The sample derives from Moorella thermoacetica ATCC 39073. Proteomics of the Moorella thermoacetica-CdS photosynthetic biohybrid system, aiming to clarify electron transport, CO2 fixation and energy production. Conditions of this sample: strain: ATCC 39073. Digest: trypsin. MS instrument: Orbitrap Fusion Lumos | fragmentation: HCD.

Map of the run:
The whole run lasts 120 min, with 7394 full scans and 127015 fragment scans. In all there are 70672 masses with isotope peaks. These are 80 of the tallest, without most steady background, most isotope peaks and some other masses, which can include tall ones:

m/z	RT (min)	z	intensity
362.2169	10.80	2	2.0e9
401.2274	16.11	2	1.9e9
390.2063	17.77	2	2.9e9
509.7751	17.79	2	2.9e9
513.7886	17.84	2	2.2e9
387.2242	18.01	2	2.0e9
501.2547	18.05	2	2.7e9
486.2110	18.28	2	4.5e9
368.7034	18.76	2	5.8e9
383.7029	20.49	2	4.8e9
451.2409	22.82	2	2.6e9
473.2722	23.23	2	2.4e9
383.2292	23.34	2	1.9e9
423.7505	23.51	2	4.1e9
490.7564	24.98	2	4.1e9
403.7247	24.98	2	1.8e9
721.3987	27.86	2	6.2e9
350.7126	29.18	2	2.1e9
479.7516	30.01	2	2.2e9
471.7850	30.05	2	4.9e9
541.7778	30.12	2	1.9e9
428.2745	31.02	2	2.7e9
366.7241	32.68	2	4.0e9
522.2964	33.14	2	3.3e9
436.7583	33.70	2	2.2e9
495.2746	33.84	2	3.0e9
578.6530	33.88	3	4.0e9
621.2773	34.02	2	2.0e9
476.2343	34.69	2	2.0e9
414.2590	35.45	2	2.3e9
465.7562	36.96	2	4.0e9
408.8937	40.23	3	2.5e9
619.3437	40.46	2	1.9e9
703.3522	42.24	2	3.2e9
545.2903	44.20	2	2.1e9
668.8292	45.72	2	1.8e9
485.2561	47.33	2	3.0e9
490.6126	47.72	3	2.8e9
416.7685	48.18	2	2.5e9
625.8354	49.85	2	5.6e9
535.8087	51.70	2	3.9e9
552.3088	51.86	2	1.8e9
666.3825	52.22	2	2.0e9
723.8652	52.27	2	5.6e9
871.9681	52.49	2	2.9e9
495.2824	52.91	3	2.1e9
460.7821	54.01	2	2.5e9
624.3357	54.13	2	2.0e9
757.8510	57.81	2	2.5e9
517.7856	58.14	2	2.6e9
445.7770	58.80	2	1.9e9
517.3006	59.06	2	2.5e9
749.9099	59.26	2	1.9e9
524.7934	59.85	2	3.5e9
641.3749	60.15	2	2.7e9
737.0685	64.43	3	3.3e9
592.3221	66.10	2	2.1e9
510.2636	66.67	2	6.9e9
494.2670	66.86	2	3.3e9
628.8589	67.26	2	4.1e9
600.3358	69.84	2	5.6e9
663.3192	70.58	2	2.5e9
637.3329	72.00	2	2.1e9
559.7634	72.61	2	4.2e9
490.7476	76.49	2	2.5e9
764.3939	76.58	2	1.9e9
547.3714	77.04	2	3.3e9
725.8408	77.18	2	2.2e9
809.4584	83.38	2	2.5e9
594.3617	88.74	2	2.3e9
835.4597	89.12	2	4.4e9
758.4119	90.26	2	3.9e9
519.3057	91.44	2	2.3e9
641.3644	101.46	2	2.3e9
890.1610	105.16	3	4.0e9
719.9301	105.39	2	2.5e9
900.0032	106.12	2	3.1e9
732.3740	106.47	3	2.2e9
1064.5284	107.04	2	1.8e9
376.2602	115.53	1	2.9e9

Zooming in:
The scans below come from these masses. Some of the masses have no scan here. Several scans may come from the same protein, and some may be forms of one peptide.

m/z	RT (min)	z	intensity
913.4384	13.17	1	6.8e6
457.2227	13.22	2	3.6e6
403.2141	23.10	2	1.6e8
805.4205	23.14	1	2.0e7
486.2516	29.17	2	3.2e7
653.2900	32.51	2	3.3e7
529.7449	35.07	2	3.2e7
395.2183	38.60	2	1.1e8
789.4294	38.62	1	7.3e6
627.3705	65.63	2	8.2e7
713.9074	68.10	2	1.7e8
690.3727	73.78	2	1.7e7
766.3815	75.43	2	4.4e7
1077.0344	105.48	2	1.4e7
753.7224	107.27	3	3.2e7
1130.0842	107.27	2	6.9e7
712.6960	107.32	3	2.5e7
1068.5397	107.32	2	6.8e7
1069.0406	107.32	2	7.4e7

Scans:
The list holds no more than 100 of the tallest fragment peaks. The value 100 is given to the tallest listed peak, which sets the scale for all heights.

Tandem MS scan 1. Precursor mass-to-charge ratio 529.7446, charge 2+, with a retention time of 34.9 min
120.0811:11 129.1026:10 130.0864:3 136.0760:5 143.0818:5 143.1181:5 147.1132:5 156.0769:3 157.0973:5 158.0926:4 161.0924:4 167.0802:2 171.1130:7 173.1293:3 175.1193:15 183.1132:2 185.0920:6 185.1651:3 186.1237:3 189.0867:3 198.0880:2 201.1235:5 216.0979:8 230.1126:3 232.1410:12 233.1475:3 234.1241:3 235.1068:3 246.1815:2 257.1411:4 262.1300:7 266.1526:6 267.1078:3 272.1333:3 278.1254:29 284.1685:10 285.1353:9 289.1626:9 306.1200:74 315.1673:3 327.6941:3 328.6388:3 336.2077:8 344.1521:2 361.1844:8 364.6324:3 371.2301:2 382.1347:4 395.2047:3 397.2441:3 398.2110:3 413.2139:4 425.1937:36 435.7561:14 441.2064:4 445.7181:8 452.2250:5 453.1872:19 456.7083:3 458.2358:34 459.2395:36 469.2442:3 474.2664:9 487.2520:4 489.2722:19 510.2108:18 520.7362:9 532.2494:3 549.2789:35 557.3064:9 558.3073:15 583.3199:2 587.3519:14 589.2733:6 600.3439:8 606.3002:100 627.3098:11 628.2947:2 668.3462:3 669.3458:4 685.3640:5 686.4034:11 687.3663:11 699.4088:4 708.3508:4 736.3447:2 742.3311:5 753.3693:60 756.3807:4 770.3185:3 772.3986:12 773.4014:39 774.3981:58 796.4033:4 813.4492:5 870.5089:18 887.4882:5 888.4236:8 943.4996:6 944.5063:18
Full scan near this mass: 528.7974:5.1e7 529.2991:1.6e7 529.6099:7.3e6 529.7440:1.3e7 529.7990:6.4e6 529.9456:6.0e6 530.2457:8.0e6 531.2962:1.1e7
Plausible peptides:
1) [-17.0265]-QGHFGPYGGR: 0.99
Peak labels: 120.0811 imm. F; 136.0760 imm. Y; 158.0926 y(1)-NH3; 175.1193 y(1); 232.1410 y(2); 257.1411 internal HF-CO; 272.1333 y(3)-NH3; 278.1254 a(3); 285.1353 internal HF; 289.1626 y(3); 306.1200 b(3); 425.1937 a(4); 445.7181 y(8)++; 452.2250 y(4); 453.1872 b(4); 510.2108 b(5); 520.7362 precursor-H2O++; 532.2494 y(5)-NH3; 549.2789 y(5); 589.2733 y(6)-NH3; 606.3002 y(6); 736.3447 y(7)-NH3; 753.3693 y(7)
Likely also present: LGISQVPEGR (2+), giving 171.1130 b(2); 361.1844 y(3); 371.2301 b(4); 458.2358 y(4); 557.3064 y(5); 685.3640 y(6); 772.3986 y(7)

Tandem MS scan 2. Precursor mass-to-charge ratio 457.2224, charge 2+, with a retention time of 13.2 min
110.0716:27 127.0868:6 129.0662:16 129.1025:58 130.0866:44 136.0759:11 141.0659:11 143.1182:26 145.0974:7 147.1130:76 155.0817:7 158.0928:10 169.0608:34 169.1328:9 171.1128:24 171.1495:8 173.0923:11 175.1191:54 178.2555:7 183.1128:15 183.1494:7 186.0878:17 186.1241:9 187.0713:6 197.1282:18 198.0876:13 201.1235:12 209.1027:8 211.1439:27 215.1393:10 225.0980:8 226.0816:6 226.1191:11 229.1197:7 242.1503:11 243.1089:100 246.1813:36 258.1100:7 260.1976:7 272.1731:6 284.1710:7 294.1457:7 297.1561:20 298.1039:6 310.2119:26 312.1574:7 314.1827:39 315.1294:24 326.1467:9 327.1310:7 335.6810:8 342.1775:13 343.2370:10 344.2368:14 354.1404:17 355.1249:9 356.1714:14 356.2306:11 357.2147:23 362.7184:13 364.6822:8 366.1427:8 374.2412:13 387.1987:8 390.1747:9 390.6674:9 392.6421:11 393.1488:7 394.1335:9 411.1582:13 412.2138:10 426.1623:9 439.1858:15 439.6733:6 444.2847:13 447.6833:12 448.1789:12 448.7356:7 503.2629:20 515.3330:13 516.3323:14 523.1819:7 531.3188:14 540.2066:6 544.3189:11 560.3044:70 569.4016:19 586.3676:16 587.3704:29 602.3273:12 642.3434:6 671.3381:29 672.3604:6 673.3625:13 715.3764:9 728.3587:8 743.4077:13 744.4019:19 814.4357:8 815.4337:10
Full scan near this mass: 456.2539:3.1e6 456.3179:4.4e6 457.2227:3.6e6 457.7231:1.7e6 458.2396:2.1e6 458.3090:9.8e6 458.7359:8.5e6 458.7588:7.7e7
Plausible peptides:
1) [-17.0265]-QGGQGEQVK: 0.99
Peak labels: 129.1025 y(1)-H2O; 130.0866 y(1)-NH3; 141.0659 a(2); 147.1130 y(1); 169.0608 b(2); 198.0876 a(3); 226.0816 b(3); 243.1089 internal GGQ; 246.1813 y(2); 315.1294 internal QGE; 326.1467 a(4); 335.6810 y(6)-H2O++; 354.1404 b(4); 356.2306 y(3)-H2O; 357.2147 y(3)-NH3; 364.6822 y(7)-NH3++; 374.2412 y(3); 393.1488 b(5)-H2O; 394.1335 b(5)-NH3; 411.1582 b(5); 523.1819 b(6)-NH3; 540.2066 b(6); 560.3044 y(5); 671.3381 y(6)-NH3; 728.3587 y(7)-NH3
Likely also present: VAAAVAGAER (2+), giving 171.1128 b(2); 175.1191 y(1); 242.1503 b(3); 602.3273 y(6); 673.3625 y(7); 744.4019 y(8); 815.4337 y(9)

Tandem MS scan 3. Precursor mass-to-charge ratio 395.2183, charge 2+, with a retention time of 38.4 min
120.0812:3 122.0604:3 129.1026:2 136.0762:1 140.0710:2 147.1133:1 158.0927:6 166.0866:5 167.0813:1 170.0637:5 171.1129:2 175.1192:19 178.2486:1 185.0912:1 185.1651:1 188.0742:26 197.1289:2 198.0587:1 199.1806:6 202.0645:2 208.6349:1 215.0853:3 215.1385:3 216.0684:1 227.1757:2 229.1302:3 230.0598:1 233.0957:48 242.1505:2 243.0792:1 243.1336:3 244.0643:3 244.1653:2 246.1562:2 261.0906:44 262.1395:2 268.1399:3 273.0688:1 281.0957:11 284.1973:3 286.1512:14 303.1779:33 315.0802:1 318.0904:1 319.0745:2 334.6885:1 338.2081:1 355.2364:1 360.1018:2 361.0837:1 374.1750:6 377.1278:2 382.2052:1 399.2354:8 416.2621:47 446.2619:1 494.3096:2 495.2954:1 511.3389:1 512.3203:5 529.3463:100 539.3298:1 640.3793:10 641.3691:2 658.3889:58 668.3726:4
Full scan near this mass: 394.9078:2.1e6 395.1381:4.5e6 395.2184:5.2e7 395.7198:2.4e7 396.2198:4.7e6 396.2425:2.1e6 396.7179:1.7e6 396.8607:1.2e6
Plausible peptides:
1) MELLGAR: 0.99
Peak labels: 158.0927 y(1)-NH3; 171.1129 internal LG; 175.1192 y(1); 199.1806 internal LL-CO; 208.6349 y(4)++; 215.1385 internal EL-CO; 227.1757 internal LL; 229.1302 y(2)-NH3; 233.0957 a(2); 242.1505 internal LGA; 243.0792 b(2)-H2O; 243.1336 internal EL; 246.1562 y(2); 261.0906 b(2); 284.1973 internal LLG; 286.1512 y(3)-NH3; 303.1779 y(3); 355.2364 internal LLGA; 374.1750 b(3); 399.2354 y(4)-NH3; 416.2621 y(4); 512.3203 y(5)-NH3; 529.3463 y(5); 640.3793 y(6)-H2O; 658.3889 y(6)

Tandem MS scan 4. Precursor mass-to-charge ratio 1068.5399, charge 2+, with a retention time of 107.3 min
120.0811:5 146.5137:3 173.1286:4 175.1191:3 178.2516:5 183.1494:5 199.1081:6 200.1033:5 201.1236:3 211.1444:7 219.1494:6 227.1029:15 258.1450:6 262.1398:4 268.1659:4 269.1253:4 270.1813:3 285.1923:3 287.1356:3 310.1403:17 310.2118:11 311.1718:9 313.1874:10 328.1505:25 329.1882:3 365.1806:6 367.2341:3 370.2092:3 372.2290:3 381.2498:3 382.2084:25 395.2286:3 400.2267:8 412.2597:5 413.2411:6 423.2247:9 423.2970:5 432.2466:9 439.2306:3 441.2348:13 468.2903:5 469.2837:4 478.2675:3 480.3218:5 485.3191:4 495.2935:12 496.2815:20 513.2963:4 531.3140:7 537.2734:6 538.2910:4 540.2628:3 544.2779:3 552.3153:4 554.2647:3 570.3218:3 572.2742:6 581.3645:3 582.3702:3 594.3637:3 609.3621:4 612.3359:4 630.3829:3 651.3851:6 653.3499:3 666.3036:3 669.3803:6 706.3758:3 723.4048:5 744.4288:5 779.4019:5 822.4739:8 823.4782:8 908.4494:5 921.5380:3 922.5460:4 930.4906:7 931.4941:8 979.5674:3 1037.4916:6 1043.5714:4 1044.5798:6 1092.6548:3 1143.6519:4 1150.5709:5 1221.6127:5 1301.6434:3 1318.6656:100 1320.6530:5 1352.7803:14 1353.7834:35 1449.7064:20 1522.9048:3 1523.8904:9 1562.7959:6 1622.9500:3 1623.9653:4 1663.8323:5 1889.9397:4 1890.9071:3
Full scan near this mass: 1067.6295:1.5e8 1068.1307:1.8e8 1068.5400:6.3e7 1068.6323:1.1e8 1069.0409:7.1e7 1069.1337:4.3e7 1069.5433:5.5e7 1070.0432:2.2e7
Plausible peptides:
1) FVPETLMPALEEIEQAYR: 0.99
Peak labels: 120.0811 imm. F; 175.1191 y(1); 219.1494 a(2); 310.1403 internal PET-H2O; 328.1505 internal PET; 441.2348 internal PETL; 537.2734 y(4); 572.2742 internal PETLM; 653.3499 internal PALEEI; 779.4019 y(6); 908.4494 y(7); 1037.4916 y(8); 1150.5709 y(9); 1221.6127 y(10); 1301.6434 y(11)-NH3; 1318.6656 y(11); 1449.7064 y(12); 1562.7959 y(13); 1663.8323 y(14); 1889.9397 y(16)

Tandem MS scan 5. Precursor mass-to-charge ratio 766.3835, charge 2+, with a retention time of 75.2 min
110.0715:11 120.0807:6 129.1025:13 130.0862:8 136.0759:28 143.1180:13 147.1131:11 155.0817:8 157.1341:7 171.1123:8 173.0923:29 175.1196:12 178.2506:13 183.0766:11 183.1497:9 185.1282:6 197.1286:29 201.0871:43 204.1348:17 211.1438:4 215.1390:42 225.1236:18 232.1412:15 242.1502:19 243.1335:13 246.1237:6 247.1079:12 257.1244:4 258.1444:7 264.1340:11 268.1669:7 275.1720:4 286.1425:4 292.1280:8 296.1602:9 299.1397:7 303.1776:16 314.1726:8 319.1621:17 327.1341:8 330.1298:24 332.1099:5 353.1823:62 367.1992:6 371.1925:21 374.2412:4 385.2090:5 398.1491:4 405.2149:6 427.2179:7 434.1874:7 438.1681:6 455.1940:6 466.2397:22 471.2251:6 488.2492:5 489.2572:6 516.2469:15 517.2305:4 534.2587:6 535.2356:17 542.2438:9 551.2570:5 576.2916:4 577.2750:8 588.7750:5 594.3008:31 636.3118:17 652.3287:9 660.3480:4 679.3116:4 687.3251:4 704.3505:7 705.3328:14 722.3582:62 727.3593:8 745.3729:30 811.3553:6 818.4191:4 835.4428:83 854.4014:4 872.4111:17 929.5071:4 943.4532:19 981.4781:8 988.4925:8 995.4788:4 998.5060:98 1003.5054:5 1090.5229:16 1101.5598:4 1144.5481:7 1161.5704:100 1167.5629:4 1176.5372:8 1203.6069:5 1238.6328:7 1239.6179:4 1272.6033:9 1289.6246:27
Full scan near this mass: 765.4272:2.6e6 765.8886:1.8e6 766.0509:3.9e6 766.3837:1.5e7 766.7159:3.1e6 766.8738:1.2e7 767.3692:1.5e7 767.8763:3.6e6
Plausible peptides:
1) ELQYYLQQYAGR: 0.99
Peak labels: 136.0759 imm. Y; 175.1196 y(1); 215.1390 a(2); 225.1236 b(2)-H2O; 232.1412 y(2); 242.1502 internal LQ; 243.1335 b(2); 257.1244 internal QQ; 264.1340 internal QY-CO; 292.1280 internal QY; 299.1397 internal YY-CO; 303.1776 y(3); 327.1341 internal YY; 353.1823 b(3)-H2O; 371.1925 b(3); 405.2149 internal LQY; 455.1940 internal QYY; 466.2397 y(4); 516.2469 b(4)-H2O; 517.2305 b(4)-NH3; 534.2587 b(4); 577.2750 y(5)-NH3; 594.3008 y(5); 679.3116 b(5)-H2O; 705.3328 y(6)-NH3; 722.3582 y(6); 818.4191 y(7)-NH3; 835.4428 y(7); 981.4781 y(8)-NH3; 998.5060 y(8); 1144.5481 y(9)-NH3; 1161.5704 y(9); 1272.6033 y(10)-NH3; 1289.6246 y(10)

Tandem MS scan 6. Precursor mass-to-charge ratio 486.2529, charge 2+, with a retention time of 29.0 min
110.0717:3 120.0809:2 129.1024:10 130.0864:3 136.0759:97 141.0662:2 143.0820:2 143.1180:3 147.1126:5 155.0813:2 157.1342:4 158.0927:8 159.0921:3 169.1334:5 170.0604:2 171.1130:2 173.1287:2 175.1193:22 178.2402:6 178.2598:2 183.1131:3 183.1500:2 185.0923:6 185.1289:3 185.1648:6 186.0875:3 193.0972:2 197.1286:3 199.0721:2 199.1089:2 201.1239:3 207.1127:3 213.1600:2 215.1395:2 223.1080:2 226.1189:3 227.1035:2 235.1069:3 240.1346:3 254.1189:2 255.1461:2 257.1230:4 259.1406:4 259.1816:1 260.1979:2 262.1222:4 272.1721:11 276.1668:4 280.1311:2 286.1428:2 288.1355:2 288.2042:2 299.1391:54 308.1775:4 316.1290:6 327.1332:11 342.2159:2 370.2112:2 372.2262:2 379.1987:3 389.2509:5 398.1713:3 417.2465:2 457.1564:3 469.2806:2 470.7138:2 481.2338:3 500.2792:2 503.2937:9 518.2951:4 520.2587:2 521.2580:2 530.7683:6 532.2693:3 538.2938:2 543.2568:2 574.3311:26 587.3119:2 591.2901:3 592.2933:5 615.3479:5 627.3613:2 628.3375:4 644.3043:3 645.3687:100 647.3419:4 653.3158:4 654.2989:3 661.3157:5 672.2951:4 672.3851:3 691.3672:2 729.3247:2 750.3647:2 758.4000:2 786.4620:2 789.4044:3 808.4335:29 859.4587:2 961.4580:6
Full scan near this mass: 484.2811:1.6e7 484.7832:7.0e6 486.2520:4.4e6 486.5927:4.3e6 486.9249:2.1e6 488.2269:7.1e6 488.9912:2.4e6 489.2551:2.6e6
Plausible peptides:
1) YYAANLTR: 0.99
Peak labels: 136.0759 imm. Y; 143.0820 internal AA; 158.0927 y(1)-NH3; 175.1193 y(1); 186.0875 internal AN; 197.1286 internal LT-H2O; 207.1127 internal YA-CO; 215.1395 internal LT; 235.1069 internal YA; 257.1230 internal AAN; 259.1406 y(2)-NH3; 276.1668 y(2); 299.1391 a(2); 327.1332 b(2); 370.2112 internal AANL; 372.2262 y(3)-NH3; 389.2509 y(3); 398.1713 b(3); 503.2937 y(4); 574.3311 y(5); 627.3613 y(6)-H2O; 628.3375 y(6)-NH3; 645.3687 y(6); 808.4335 y(7)

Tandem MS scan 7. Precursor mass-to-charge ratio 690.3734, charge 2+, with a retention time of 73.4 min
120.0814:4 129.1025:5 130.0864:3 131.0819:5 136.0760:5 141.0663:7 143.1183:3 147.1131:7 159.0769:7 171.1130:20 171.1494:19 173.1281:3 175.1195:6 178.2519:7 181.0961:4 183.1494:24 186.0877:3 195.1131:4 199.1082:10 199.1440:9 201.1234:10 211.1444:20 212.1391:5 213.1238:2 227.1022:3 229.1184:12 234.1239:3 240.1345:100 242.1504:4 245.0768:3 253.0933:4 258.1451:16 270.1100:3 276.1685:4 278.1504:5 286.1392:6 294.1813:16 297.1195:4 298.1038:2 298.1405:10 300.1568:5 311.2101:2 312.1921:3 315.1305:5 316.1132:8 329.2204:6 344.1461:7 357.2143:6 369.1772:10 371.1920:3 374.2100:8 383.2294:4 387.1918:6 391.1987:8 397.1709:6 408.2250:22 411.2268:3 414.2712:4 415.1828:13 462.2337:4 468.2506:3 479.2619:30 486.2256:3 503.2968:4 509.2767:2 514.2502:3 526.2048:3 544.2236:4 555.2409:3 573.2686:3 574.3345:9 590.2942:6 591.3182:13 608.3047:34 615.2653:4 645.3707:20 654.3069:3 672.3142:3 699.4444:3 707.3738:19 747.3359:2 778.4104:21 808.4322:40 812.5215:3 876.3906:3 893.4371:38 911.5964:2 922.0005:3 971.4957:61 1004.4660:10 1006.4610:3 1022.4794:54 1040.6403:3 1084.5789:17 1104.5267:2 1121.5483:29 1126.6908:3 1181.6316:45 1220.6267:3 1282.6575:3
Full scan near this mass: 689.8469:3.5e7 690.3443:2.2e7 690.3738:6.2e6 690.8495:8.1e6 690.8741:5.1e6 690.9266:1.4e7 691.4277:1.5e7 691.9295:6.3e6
Compared with scan 6, the neutral mass is about 408.24 Da heavier. The peaks in common include scan 6's y(1), y(2), y(4), y(5), y(6) and y(7).
Plausible peptides:
1) PTPLYYAANLTR: 0.99
Peak labels: 136.0760 imm. Y; 171.1130 a(2); 175.1195 y(1); 181.0961 b(2)-H2O; 199.1082 b(2); 276.1685 y(2); 278.1504 b(3)-H2O; 294.1813 internal TPL-H2O; 312.1921 internal TPL; 374.2100 internal PLY; 503.2968 y(4); 574.3345 y(5); 591.3182 y(10)++; 608.3047 internal PLYYA; 645.3707 y(6); 808.4322 y(7); 971.4957 y(8); 1084.5789 y(9); 1181.6316 y(10)

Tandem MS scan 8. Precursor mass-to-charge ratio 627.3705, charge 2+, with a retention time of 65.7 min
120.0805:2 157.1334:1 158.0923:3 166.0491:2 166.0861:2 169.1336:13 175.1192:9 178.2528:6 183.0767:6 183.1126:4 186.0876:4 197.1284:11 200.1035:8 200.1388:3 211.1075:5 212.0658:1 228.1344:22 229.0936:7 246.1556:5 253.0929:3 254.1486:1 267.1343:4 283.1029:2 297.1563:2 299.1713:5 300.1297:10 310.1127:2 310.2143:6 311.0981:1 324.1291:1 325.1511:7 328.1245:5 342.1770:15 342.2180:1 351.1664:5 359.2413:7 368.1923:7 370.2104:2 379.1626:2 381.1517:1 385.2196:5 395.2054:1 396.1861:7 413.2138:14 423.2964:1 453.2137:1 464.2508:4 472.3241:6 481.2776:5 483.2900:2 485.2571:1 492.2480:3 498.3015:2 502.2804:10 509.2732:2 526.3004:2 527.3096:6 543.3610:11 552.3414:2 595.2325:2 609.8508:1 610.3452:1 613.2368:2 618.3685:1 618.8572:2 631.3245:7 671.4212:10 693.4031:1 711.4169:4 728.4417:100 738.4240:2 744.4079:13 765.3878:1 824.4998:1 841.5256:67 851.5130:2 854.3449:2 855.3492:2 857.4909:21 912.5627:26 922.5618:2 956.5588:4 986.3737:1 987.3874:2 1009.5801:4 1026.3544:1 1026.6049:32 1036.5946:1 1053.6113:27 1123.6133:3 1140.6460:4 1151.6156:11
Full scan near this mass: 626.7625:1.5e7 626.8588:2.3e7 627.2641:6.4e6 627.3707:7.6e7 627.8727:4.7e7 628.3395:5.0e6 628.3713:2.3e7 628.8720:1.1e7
Plausible peptides:
1) LNNALGQALLAR: 0.99
Peak labels: 158.0923 y(1)-NH3; 175.1192 y(1); 186.0876 internal NA; 200.1388 a(2); 211.1075 b(2)-NH3; 228.1344 b(2); 229.0936 internal NN; 246.1556 y(2); 299.1713 internal NAL; 300.1297 internal NNA; 325.1511 b(3)-NH3; 342.1770 b(3); 359.2413 y(3); 370.2104 internal ALGQ; 385.2196 a(4); 395.2054 b(4)-H2O; 396.1861 b(4)-NH3; 413.2138 b(4); 472.3241 y(4); 498.3015 a(5); 509.2732 b(5)-NH3; 526.3004 b(5); 543.3610 y(5); 618.3685 precursor-H2O++; 618.8572 precursor-NH3++; 671.4212 y(6); 711.4169 y(7)-NH3; 728.4417 y(7); 765.3878 b(8)-NH3; 824.4998 y(8)-NH3; 841.5256 y(8); 912.5627 y(9); 1009.5801 y(10)-NH3; 1026.6049 y(10); 1123.6133 y(11)-NH3; 1140.6460 y(11)
Likely also present: AQPVLLEPVMR (2+), giving 200.1035 b(2); 297.1563 b(3); 502.2804 y(4); 631.3245 y(5); 744.4079 y(6); 857.4909 y(7); 956.5588 y(8); 1053.6113 y(9)

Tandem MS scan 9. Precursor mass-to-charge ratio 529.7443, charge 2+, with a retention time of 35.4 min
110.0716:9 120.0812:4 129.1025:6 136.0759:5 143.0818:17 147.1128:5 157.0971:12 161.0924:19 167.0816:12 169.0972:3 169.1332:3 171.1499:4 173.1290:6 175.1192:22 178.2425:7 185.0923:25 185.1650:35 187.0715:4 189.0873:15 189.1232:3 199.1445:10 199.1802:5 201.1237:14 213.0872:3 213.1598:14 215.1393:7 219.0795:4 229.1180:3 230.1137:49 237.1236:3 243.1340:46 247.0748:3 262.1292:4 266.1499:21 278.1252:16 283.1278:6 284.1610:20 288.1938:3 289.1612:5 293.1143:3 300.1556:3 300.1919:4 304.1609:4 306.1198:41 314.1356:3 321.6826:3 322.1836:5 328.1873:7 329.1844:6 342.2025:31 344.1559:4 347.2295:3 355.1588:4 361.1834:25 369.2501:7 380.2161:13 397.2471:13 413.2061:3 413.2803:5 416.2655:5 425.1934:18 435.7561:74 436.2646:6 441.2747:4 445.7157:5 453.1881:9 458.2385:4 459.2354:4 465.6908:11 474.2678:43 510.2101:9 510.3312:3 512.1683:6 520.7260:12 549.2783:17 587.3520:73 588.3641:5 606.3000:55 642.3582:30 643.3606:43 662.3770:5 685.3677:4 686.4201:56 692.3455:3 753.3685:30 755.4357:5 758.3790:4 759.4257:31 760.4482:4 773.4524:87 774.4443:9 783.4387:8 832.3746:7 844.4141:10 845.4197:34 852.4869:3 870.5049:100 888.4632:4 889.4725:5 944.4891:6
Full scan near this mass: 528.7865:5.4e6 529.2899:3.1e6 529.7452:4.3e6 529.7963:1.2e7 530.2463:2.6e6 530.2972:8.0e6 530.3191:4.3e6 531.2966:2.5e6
Same precursor as scan 1 and at about the same time. The peaks in common include that scan's b(4), b(5), y(1), y(3), y(5), y(6), y(7) and y(8)++.
Plausible peptides:
1) [-17.0265]-QGHFGPYGGR: 0.99
Peak labels: 110.0716 imm. H; 120.0812 imm. F; 136.0759 imm. Y; 175.1192 y(1); 278.1252 a(3); 289.1612 y(3); 306.1198 b(3); 425.1934 a(4); 445.7157 y(8)++; 453.1881 b(4); 510.2101 b(5); 549.2783 y(5); 606.3000 y(6); 753.3685 y(7)
Likely also present: ADIPTDVTVK (2+), giving 147.1128 y(1); 187.0715 b(2); 300.1556 b(3); 347.2295 y(3); 662.3770 y(6); 759.4257 y(7)

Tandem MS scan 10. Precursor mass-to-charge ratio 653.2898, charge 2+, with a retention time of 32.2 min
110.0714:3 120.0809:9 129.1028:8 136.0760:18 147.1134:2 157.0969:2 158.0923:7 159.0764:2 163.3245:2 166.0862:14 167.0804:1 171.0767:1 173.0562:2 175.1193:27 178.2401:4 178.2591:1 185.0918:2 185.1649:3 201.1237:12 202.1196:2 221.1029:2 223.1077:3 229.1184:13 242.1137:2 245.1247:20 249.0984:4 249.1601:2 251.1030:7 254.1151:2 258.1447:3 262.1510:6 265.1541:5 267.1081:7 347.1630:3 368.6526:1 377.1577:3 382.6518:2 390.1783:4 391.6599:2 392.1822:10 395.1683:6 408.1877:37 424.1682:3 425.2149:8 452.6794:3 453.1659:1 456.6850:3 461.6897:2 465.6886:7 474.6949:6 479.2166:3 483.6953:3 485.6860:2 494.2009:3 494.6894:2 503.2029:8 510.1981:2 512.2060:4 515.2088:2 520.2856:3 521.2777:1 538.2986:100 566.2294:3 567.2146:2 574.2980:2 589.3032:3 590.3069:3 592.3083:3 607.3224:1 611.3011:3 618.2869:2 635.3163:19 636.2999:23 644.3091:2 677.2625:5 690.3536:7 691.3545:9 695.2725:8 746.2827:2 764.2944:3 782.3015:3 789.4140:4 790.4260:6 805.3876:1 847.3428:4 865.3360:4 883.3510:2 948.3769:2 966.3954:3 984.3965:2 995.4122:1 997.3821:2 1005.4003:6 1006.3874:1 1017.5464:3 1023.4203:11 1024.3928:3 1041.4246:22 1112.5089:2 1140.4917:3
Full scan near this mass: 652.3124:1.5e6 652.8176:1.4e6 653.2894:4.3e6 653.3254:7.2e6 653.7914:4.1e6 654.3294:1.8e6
Plausible peptides:
1) EHQDGQSTTGVF: 0.99
Peak labels: 110.0714 imm. H; 120.0809 imm. F; 166.0862 y(1); 249.0984 b(2)-H2O; 258.1447 internal TGV; 265.1541 y(2); 267.1081 b(2); 377.1577 b(3)-H2O; 382.6518 b(7)-H2O++; 391.6599 b(7)++; 395.1683 b(3); 483.6953 b(9)-H2O++; 510.1981 b(4); 512.2060 b(10)-H2O++; 567.2146 b(5); 611.3011 y(6); 677.2625 b(6)-H2O; 695.2725 b(6); 764.2944 b(7)-H2O; 782.3015 b(7); 865.3360 b(8)-H2O; 883.3510 b(8); 966.3954 b(9)-H2O; 984.3965 b(9); 1023.4203 b(10)-H2O; 1024.3928 b(10)-NH3; 1041.4246 b(10); 1140.4917 b(11)
Likely also present: DGDNLVTGAGATGR (2+), giving 173.0562 b(2); 175.1193 y(1); 515.2088 b(5); 589.3032 y(7); 690.3536 y(8); 789.4140 y(9)

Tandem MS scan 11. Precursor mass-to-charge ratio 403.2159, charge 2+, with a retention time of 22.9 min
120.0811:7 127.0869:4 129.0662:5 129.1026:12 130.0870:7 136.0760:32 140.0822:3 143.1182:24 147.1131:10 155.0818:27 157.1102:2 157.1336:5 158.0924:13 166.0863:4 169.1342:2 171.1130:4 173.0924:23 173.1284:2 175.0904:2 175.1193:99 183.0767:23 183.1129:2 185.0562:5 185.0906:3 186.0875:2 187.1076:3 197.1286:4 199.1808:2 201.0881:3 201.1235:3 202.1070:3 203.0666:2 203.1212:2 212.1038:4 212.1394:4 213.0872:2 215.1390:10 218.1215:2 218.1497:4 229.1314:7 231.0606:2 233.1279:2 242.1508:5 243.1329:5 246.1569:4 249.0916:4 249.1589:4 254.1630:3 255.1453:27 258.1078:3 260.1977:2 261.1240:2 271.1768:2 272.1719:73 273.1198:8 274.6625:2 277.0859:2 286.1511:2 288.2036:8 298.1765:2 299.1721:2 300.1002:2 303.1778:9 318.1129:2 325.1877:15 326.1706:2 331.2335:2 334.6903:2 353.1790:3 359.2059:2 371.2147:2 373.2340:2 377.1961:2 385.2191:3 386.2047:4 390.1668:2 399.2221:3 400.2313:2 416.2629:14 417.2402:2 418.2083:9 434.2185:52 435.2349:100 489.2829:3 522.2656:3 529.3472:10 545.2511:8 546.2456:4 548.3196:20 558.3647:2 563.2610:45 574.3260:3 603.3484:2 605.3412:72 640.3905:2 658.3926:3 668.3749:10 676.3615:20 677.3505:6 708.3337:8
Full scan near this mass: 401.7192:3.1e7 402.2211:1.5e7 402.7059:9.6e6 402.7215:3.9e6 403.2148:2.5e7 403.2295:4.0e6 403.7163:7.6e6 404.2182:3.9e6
Relative to scan 3, the neutral mass is about 16.00 Da heavier. The peaks in common include that scan's y(1), y(2), y(3), y(4), y(5) and y(6). Shifted by that mass: that scan's b(2) to 277.0859, b(3) to 390.1668.
Plausible peptides:
1) M[+15.9949]ELLGAR: 0.95
Peak labels: 157.1102 y(1)-H2O; 158.0924 y(1)-NH3; 175.1193 y(1); 213.0872 b(2)-CH4SO; 229.1314 y(2)-NH3; 246.1569 y(2); 249.0916 a(2); 277.0859 b(2); 286.1511 y(3)-NH3; 303.1778 y(3); 326.1706 b(3)-CH4SO; 371.2147 precursor-CH4SO++; 390.1668 b(3); 416.2629 y(4); 529.3472 y(5); 658.3926 y(6)

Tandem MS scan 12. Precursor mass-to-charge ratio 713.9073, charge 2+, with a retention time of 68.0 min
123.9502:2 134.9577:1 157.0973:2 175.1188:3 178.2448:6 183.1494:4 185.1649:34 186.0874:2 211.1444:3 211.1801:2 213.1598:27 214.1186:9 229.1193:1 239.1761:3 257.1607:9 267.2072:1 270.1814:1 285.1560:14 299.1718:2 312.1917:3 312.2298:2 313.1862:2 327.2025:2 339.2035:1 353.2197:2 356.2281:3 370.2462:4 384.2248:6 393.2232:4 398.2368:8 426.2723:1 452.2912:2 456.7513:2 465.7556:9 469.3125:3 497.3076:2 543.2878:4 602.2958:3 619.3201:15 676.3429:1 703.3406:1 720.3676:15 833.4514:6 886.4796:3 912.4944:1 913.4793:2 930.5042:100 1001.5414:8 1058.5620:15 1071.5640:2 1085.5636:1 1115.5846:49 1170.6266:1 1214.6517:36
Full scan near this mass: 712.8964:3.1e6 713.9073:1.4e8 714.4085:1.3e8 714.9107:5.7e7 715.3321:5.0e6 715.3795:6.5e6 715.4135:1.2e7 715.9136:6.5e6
Plausible peptides:
1) VIVGGAPITPEFAR: 0.99
Peak labels: 157.0973 internal VG; 175.1188 y(1); 183.1494 internal PI-CO; 185.1649 a(2); 186.0874 internal GGA; 211.1444 internal PI; 213.1598 b(2); 214.1186 internal VGG; 270.1814 internal IVG; 285.1560 internal VGGA; 312.1917 internal PIT; 312.2298 b(3); 327.2025 internal IVGG; 339.2035 internal GAPI; 393.2232 y(3); 426.2723 b(5); 456.7513 y(8)-H2O++; 465.7556 y(8)++; 469.3125 a(6); 497.3076 b(6); 602.2958 y(5)-NH3; 619.3201 y(5); 703.3406 y(6)-NH3; 720.3676 y(6); 833.4514 y(7); 912.4944 y(8)-H2O; 913.4793 y(8)-NH3; 930.5042 y(8); 1001.5414 y(9); 1058.5620 y(10); 1115.5846 y(11); 1214.6517 y(12)

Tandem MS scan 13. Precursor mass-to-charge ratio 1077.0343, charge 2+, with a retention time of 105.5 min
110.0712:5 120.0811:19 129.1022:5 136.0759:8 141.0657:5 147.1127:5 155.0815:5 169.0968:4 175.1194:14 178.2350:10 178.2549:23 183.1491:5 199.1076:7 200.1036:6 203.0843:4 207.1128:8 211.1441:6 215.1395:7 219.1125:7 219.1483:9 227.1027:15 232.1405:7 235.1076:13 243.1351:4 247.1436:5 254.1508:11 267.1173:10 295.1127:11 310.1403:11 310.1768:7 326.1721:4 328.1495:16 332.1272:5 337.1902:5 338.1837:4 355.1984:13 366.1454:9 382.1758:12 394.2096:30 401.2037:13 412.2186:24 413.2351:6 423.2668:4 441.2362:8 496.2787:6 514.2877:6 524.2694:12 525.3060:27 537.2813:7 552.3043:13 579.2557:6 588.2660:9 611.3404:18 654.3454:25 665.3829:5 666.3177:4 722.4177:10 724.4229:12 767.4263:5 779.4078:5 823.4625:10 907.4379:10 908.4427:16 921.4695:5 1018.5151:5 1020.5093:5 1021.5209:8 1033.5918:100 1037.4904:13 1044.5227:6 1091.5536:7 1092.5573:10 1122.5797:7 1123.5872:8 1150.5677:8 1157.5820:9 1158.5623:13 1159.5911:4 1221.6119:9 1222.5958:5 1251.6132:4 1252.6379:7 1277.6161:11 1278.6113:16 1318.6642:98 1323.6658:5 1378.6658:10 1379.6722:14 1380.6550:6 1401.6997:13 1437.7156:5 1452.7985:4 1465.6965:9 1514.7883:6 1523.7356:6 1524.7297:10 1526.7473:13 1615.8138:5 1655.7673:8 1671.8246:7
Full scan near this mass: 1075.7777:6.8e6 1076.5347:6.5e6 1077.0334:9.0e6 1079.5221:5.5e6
Plausible peptides:
1) FVPETLM[+15.9949]PALEEIEQAYR isolated at M+1: 0.99
Peak labels: 120.0811 imm. F; 136.0759 imm. Y; 175.1194 y(1); 219.1483 a(2); 247.1436 b(2); 310.1403 internal PET-H2O; 326.1721 internal VPE; 328.1495 internal PET; 338.1837 y(2); 441.2362 internal PETL; 537.2813 y(4); 588.2660 internal PETLM[+15.9949]; 666.3177 y(5); 779.4078 y(6); 908.4427 y(7); 1037.4904 y(8); 1150.5677 y(9); 1221.6119 y(10); 1318.6642 y(11); 1401.6997 y(12)-CH4SO; 1465.6965 y(12); 1514.7883 y(13)-CH4SO; 1615.8138 b(14)

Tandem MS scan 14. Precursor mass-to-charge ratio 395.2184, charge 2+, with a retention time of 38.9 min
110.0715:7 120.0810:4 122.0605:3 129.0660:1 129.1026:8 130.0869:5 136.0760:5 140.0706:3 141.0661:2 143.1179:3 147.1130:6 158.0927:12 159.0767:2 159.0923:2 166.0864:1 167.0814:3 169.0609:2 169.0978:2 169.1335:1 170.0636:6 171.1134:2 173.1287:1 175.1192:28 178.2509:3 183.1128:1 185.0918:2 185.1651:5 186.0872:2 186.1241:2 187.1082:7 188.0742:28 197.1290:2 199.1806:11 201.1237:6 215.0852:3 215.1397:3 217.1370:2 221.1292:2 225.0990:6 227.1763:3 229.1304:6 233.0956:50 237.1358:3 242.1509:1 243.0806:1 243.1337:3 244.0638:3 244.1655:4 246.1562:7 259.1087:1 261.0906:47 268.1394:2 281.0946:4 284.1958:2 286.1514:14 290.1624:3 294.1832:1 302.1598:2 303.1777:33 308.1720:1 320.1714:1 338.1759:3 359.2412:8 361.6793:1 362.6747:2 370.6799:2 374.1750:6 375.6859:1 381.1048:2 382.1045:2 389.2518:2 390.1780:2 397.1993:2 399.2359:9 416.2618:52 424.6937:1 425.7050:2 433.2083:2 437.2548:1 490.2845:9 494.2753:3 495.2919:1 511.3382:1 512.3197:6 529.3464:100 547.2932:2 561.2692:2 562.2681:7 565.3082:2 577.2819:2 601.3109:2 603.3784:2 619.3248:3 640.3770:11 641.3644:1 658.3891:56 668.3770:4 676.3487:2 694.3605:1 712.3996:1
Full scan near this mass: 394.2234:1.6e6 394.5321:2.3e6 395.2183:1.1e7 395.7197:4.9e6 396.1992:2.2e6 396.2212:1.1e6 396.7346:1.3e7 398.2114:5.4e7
Same precursor as scan 3. Shared peaks include that scan's b(2), b(3), y(1), y(2), y(3), y(4), y(5) and y(6).
Plausible peptides:
1) MELLGAR: 0.99
Peak labels: 129.0660 internal GA; 143.1179 internal LG-CO; 158.0927 y(1)-NH3; 171.1134 internal LG; 175.1192 y(1); 199.1806 internal LL-CO; 215.1397 internal EL-CO; 227.1763 internal LL; 229.1304 y(2)-NH3; 233.0956 a(2); 242.1509 internal LGA; 243.0806 b(2)-H2O; 243.1337 internal EL; 246.1562 y(2); 261.0906 b(2); 284.1958 internal LLG; 286.1514 y(3)-NH3; 303.1777 y(3); 374.1750 b(3); 399.2359 y(4)-NH3; 416.2618 y(4); 512.3197 y(5)-NH3; 529.3464 y(5); 640.3770 y(6)-H2O; 641.3644 y(6)-NH3; 658.3891 y(6)

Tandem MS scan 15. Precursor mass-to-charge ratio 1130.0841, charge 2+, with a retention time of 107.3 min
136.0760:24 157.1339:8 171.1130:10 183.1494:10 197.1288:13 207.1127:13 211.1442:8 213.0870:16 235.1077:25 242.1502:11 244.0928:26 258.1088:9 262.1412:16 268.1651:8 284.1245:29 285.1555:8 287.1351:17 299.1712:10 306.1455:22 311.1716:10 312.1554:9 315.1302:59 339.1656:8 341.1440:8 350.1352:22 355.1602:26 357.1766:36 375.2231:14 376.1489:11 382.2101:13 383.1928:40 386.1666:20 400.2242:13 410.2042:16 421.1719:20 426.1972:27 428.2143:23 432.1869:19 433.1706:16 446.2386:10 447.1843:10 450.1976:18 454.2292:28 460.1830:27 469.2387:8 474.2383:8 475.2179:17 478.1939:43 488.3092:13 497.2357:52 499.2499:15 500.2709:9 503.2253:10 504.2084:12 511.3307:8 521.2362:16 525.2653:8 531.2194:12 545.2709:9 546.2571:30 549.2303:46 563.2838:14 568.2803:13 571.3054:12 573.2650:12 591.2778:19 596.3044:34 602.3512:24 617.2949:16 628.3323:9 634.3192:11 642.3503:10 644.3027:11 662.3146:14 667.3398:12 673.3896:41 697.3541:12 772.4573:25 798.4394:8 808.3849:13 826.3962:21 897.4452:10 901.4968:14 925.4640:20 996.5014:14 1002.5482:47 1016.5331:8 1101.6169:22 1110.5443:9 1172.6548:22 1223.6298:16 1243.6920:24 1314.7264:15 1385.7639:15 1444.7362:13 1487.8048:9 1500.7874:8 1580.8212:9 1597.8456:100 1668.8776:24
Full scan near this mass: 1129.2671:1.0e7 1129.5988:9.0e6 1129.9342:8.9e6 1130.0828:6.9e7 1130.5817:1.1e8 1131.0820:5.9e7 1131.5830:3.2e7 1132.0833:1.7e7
Plausible peptides:
1) IGADAYAPDAAAAVTEVANLIDK: 0.99
Peak labels: 136.0760 imm. Y; 171.1130 b(2); 242.1502 b(3); 244.0928 internal GAD; 258.1088 internal ADA; 262.1412 y(2); 284.1245 internal APD; 285.1555 internal VAN; 299.1712 internal ANL; 306.1455 internal AYA; 315.1302 internal GADA; 339.1656 b(4)-H2O; 350.1352 internal DAY; 355.1602 internal APDA; 357.1766 b(4); 375.2231 y(3); 410.2042 b(5)-H2O; 421.1719 internal ADAY; 426.1972 internal PDAAA; 428.2143 b(5); 447.1843 internal YAPD; 488.3092 y(4); 497.2357 internal PDAAAA; 563.2838 a(6); 573.2650 b(6)-H2O; 591.2778 b(6); 602.3512 y(5); 634.3192 a(7); 644.3027 b(7)-H2O; 662.3146 b(7); 673.3896 y(6); 772.4573 y(7); 901.4968 y(8); 1002.5482 y(9); 1101.6169 y(10); 1172.6548 y(11); 1243.6920 y(12); 1314.7264 y(13); 1385.7639 y(14); 1500.7874 y(15); 1580.8212 y(16)-NH3; 1597.8456 y(16); 1668.8776 y(17)

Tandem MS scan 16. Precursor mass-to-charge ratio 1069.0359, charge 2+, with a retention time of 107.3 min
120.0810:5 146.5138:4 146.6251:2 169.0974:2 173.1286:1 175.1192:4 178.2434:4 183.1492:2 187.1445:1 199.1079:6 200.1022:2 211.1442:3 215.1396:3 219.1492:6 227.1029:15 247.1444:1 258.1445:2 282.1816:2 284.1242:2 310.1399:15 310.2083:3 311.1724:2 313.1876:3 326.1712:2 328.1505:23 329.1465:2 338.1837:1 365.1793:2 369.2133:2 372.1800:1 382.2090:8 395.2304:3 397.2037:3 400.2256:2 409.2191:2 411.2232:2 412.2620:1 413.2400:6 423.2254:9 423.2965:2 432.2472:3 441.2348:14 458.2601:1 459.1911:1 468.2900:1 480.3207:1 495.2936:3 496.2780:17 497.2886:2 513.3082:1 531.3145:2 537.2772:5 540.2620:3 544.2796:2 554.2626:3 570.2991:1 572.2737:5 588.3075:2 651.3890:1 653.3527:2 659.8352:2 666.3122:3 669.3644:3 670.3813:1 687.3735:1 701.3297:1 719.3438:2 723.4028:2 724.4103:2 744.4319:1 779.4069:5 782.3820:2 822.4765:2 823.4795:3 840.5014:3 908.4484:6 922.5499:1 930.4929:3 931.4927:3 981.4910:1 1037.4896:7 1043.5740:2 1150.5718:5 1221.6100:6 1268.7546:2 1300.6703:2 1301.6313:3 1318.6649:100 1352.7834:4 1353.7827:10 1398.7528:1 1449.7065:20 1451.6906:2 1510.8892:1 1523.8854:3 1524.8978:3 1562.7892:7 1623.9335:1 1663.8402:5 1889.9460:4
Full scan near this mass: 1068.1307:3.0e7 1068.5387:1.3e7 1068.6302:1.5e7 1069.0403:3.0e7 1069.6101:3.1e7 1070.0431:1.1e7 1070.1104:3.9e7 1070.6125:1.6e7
Plausible peptides:
1) FVPETLMPALEEIEQAYR isolated at M+1: 0.99
Peak labels: 120.0810 imm. F; 169.0974 internal PA; 175.1192 y(1); 187.1445 internal TL-CO; 199.1079 internal PE-CO; 200.1022 internal QA; 215.1396 internal TL; 219.1492 a(2); 227.1029 internal PE; 247.1444 b(2); 282.1816 internal PAL; 310.1399 internal PET-H2O; 326.1712 internal VPE; 328.1505 internal PET; 329.1465 internal EQA; 338.1837 y(2); 372.1800 internal LEE; 409.2191 y(3); 411.2232 internal PALE; 441.2348 internal PETL; 537.2772 y(4); 572.2737 internal PETLM; 653.3527 internal PALEEI; 659.8352 y(11)++; 669.3644 b(6)-H2O; 687.3735 b(6); 779.4069 y(6); 908.4484 y(7); 1037.4896 y(8); 1150.5718 y(9); 1221.6100 y(10); 1301.6313 y(11)-NH3; 1318.6649 y(11); 1449.7065 y(12); 1562.7892 y(13); 1663.8402 y(14); 1889.9460 y(16)

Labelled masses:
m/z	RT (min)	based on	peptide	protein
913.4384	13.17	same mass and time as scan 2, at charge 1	[-17.0265]-QGGQGEQVK	Cobalamin B12-binding protein (Q2RII2)
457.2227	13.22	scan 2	[-17.0265]-QGGQGEQVK	Cobalamin B12-binding protein (Q2RII2)
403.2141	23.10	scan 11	M[+15.9949]ELLGAR	trpB
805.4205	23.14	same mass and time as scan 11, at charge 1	M[+15.9949]ELLGAR	trpB
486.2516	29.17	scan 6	YYAANLTR	trpB
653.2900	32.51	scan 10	EHQDGQSTTGVF	Cobalamin B12-binding protein (Q2RII2)
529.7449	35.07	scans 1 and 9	[-17.0265]-QGHFGPYGGR	trpB
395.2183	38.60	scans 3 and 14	MELLGAR	trpB
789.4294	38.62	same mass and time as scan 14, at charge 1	MELLGAR	trpB
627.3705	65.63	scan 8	LNNALGQALLAR	trpB
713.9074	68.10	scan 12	VIVGGAPITPEFAR	Cobalamin B12-binding protein (Q2RII2)
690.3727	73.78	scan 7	PTPLYYAANLTR	trpB
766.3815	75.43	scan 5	ELQYYLQQYAGR	trpB
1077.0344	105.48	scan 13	FVPETLM[+15.9949]PALEEIEQAYR isolated at M+1	trpB
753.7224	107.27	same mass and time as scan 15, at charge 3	IGADAYAPDAAAAVTEVANLIDK	Cobalamin B12-binding protein (Q2RII2)
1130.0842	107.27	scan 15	IGADAYAPDAAAAVTEVANLIDK	Cobalamin B12-binding protein (Q2RII2)
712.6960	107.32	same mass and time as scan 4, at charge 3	FVPETLMPALEEIEQAYR	trpB
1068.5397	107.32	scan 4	FVPETLMPALEEIEQAYR	trpB
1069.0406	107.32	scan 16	FVPETLMPALEEIEQAYR isolated at M+1	trpB

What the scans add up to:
- Scans 1, 3, 4, 5, 6, 7, 8, 9, 11, 13, 14 and 16: 7 peptides of Tryptophan synthase beta chain (trpB, Q2RIT9). These scans cover residues 7-34, 45-68, 90-101 and 151-157 of its 401 residues.
- Scans 2, 10, 12 and 15: 4 peptides of Cobalamin B12-binding protein (Moth_1447, Q2RII2). These scans cover residues 496-518, 520-542 and 545-556 of its 556 residues.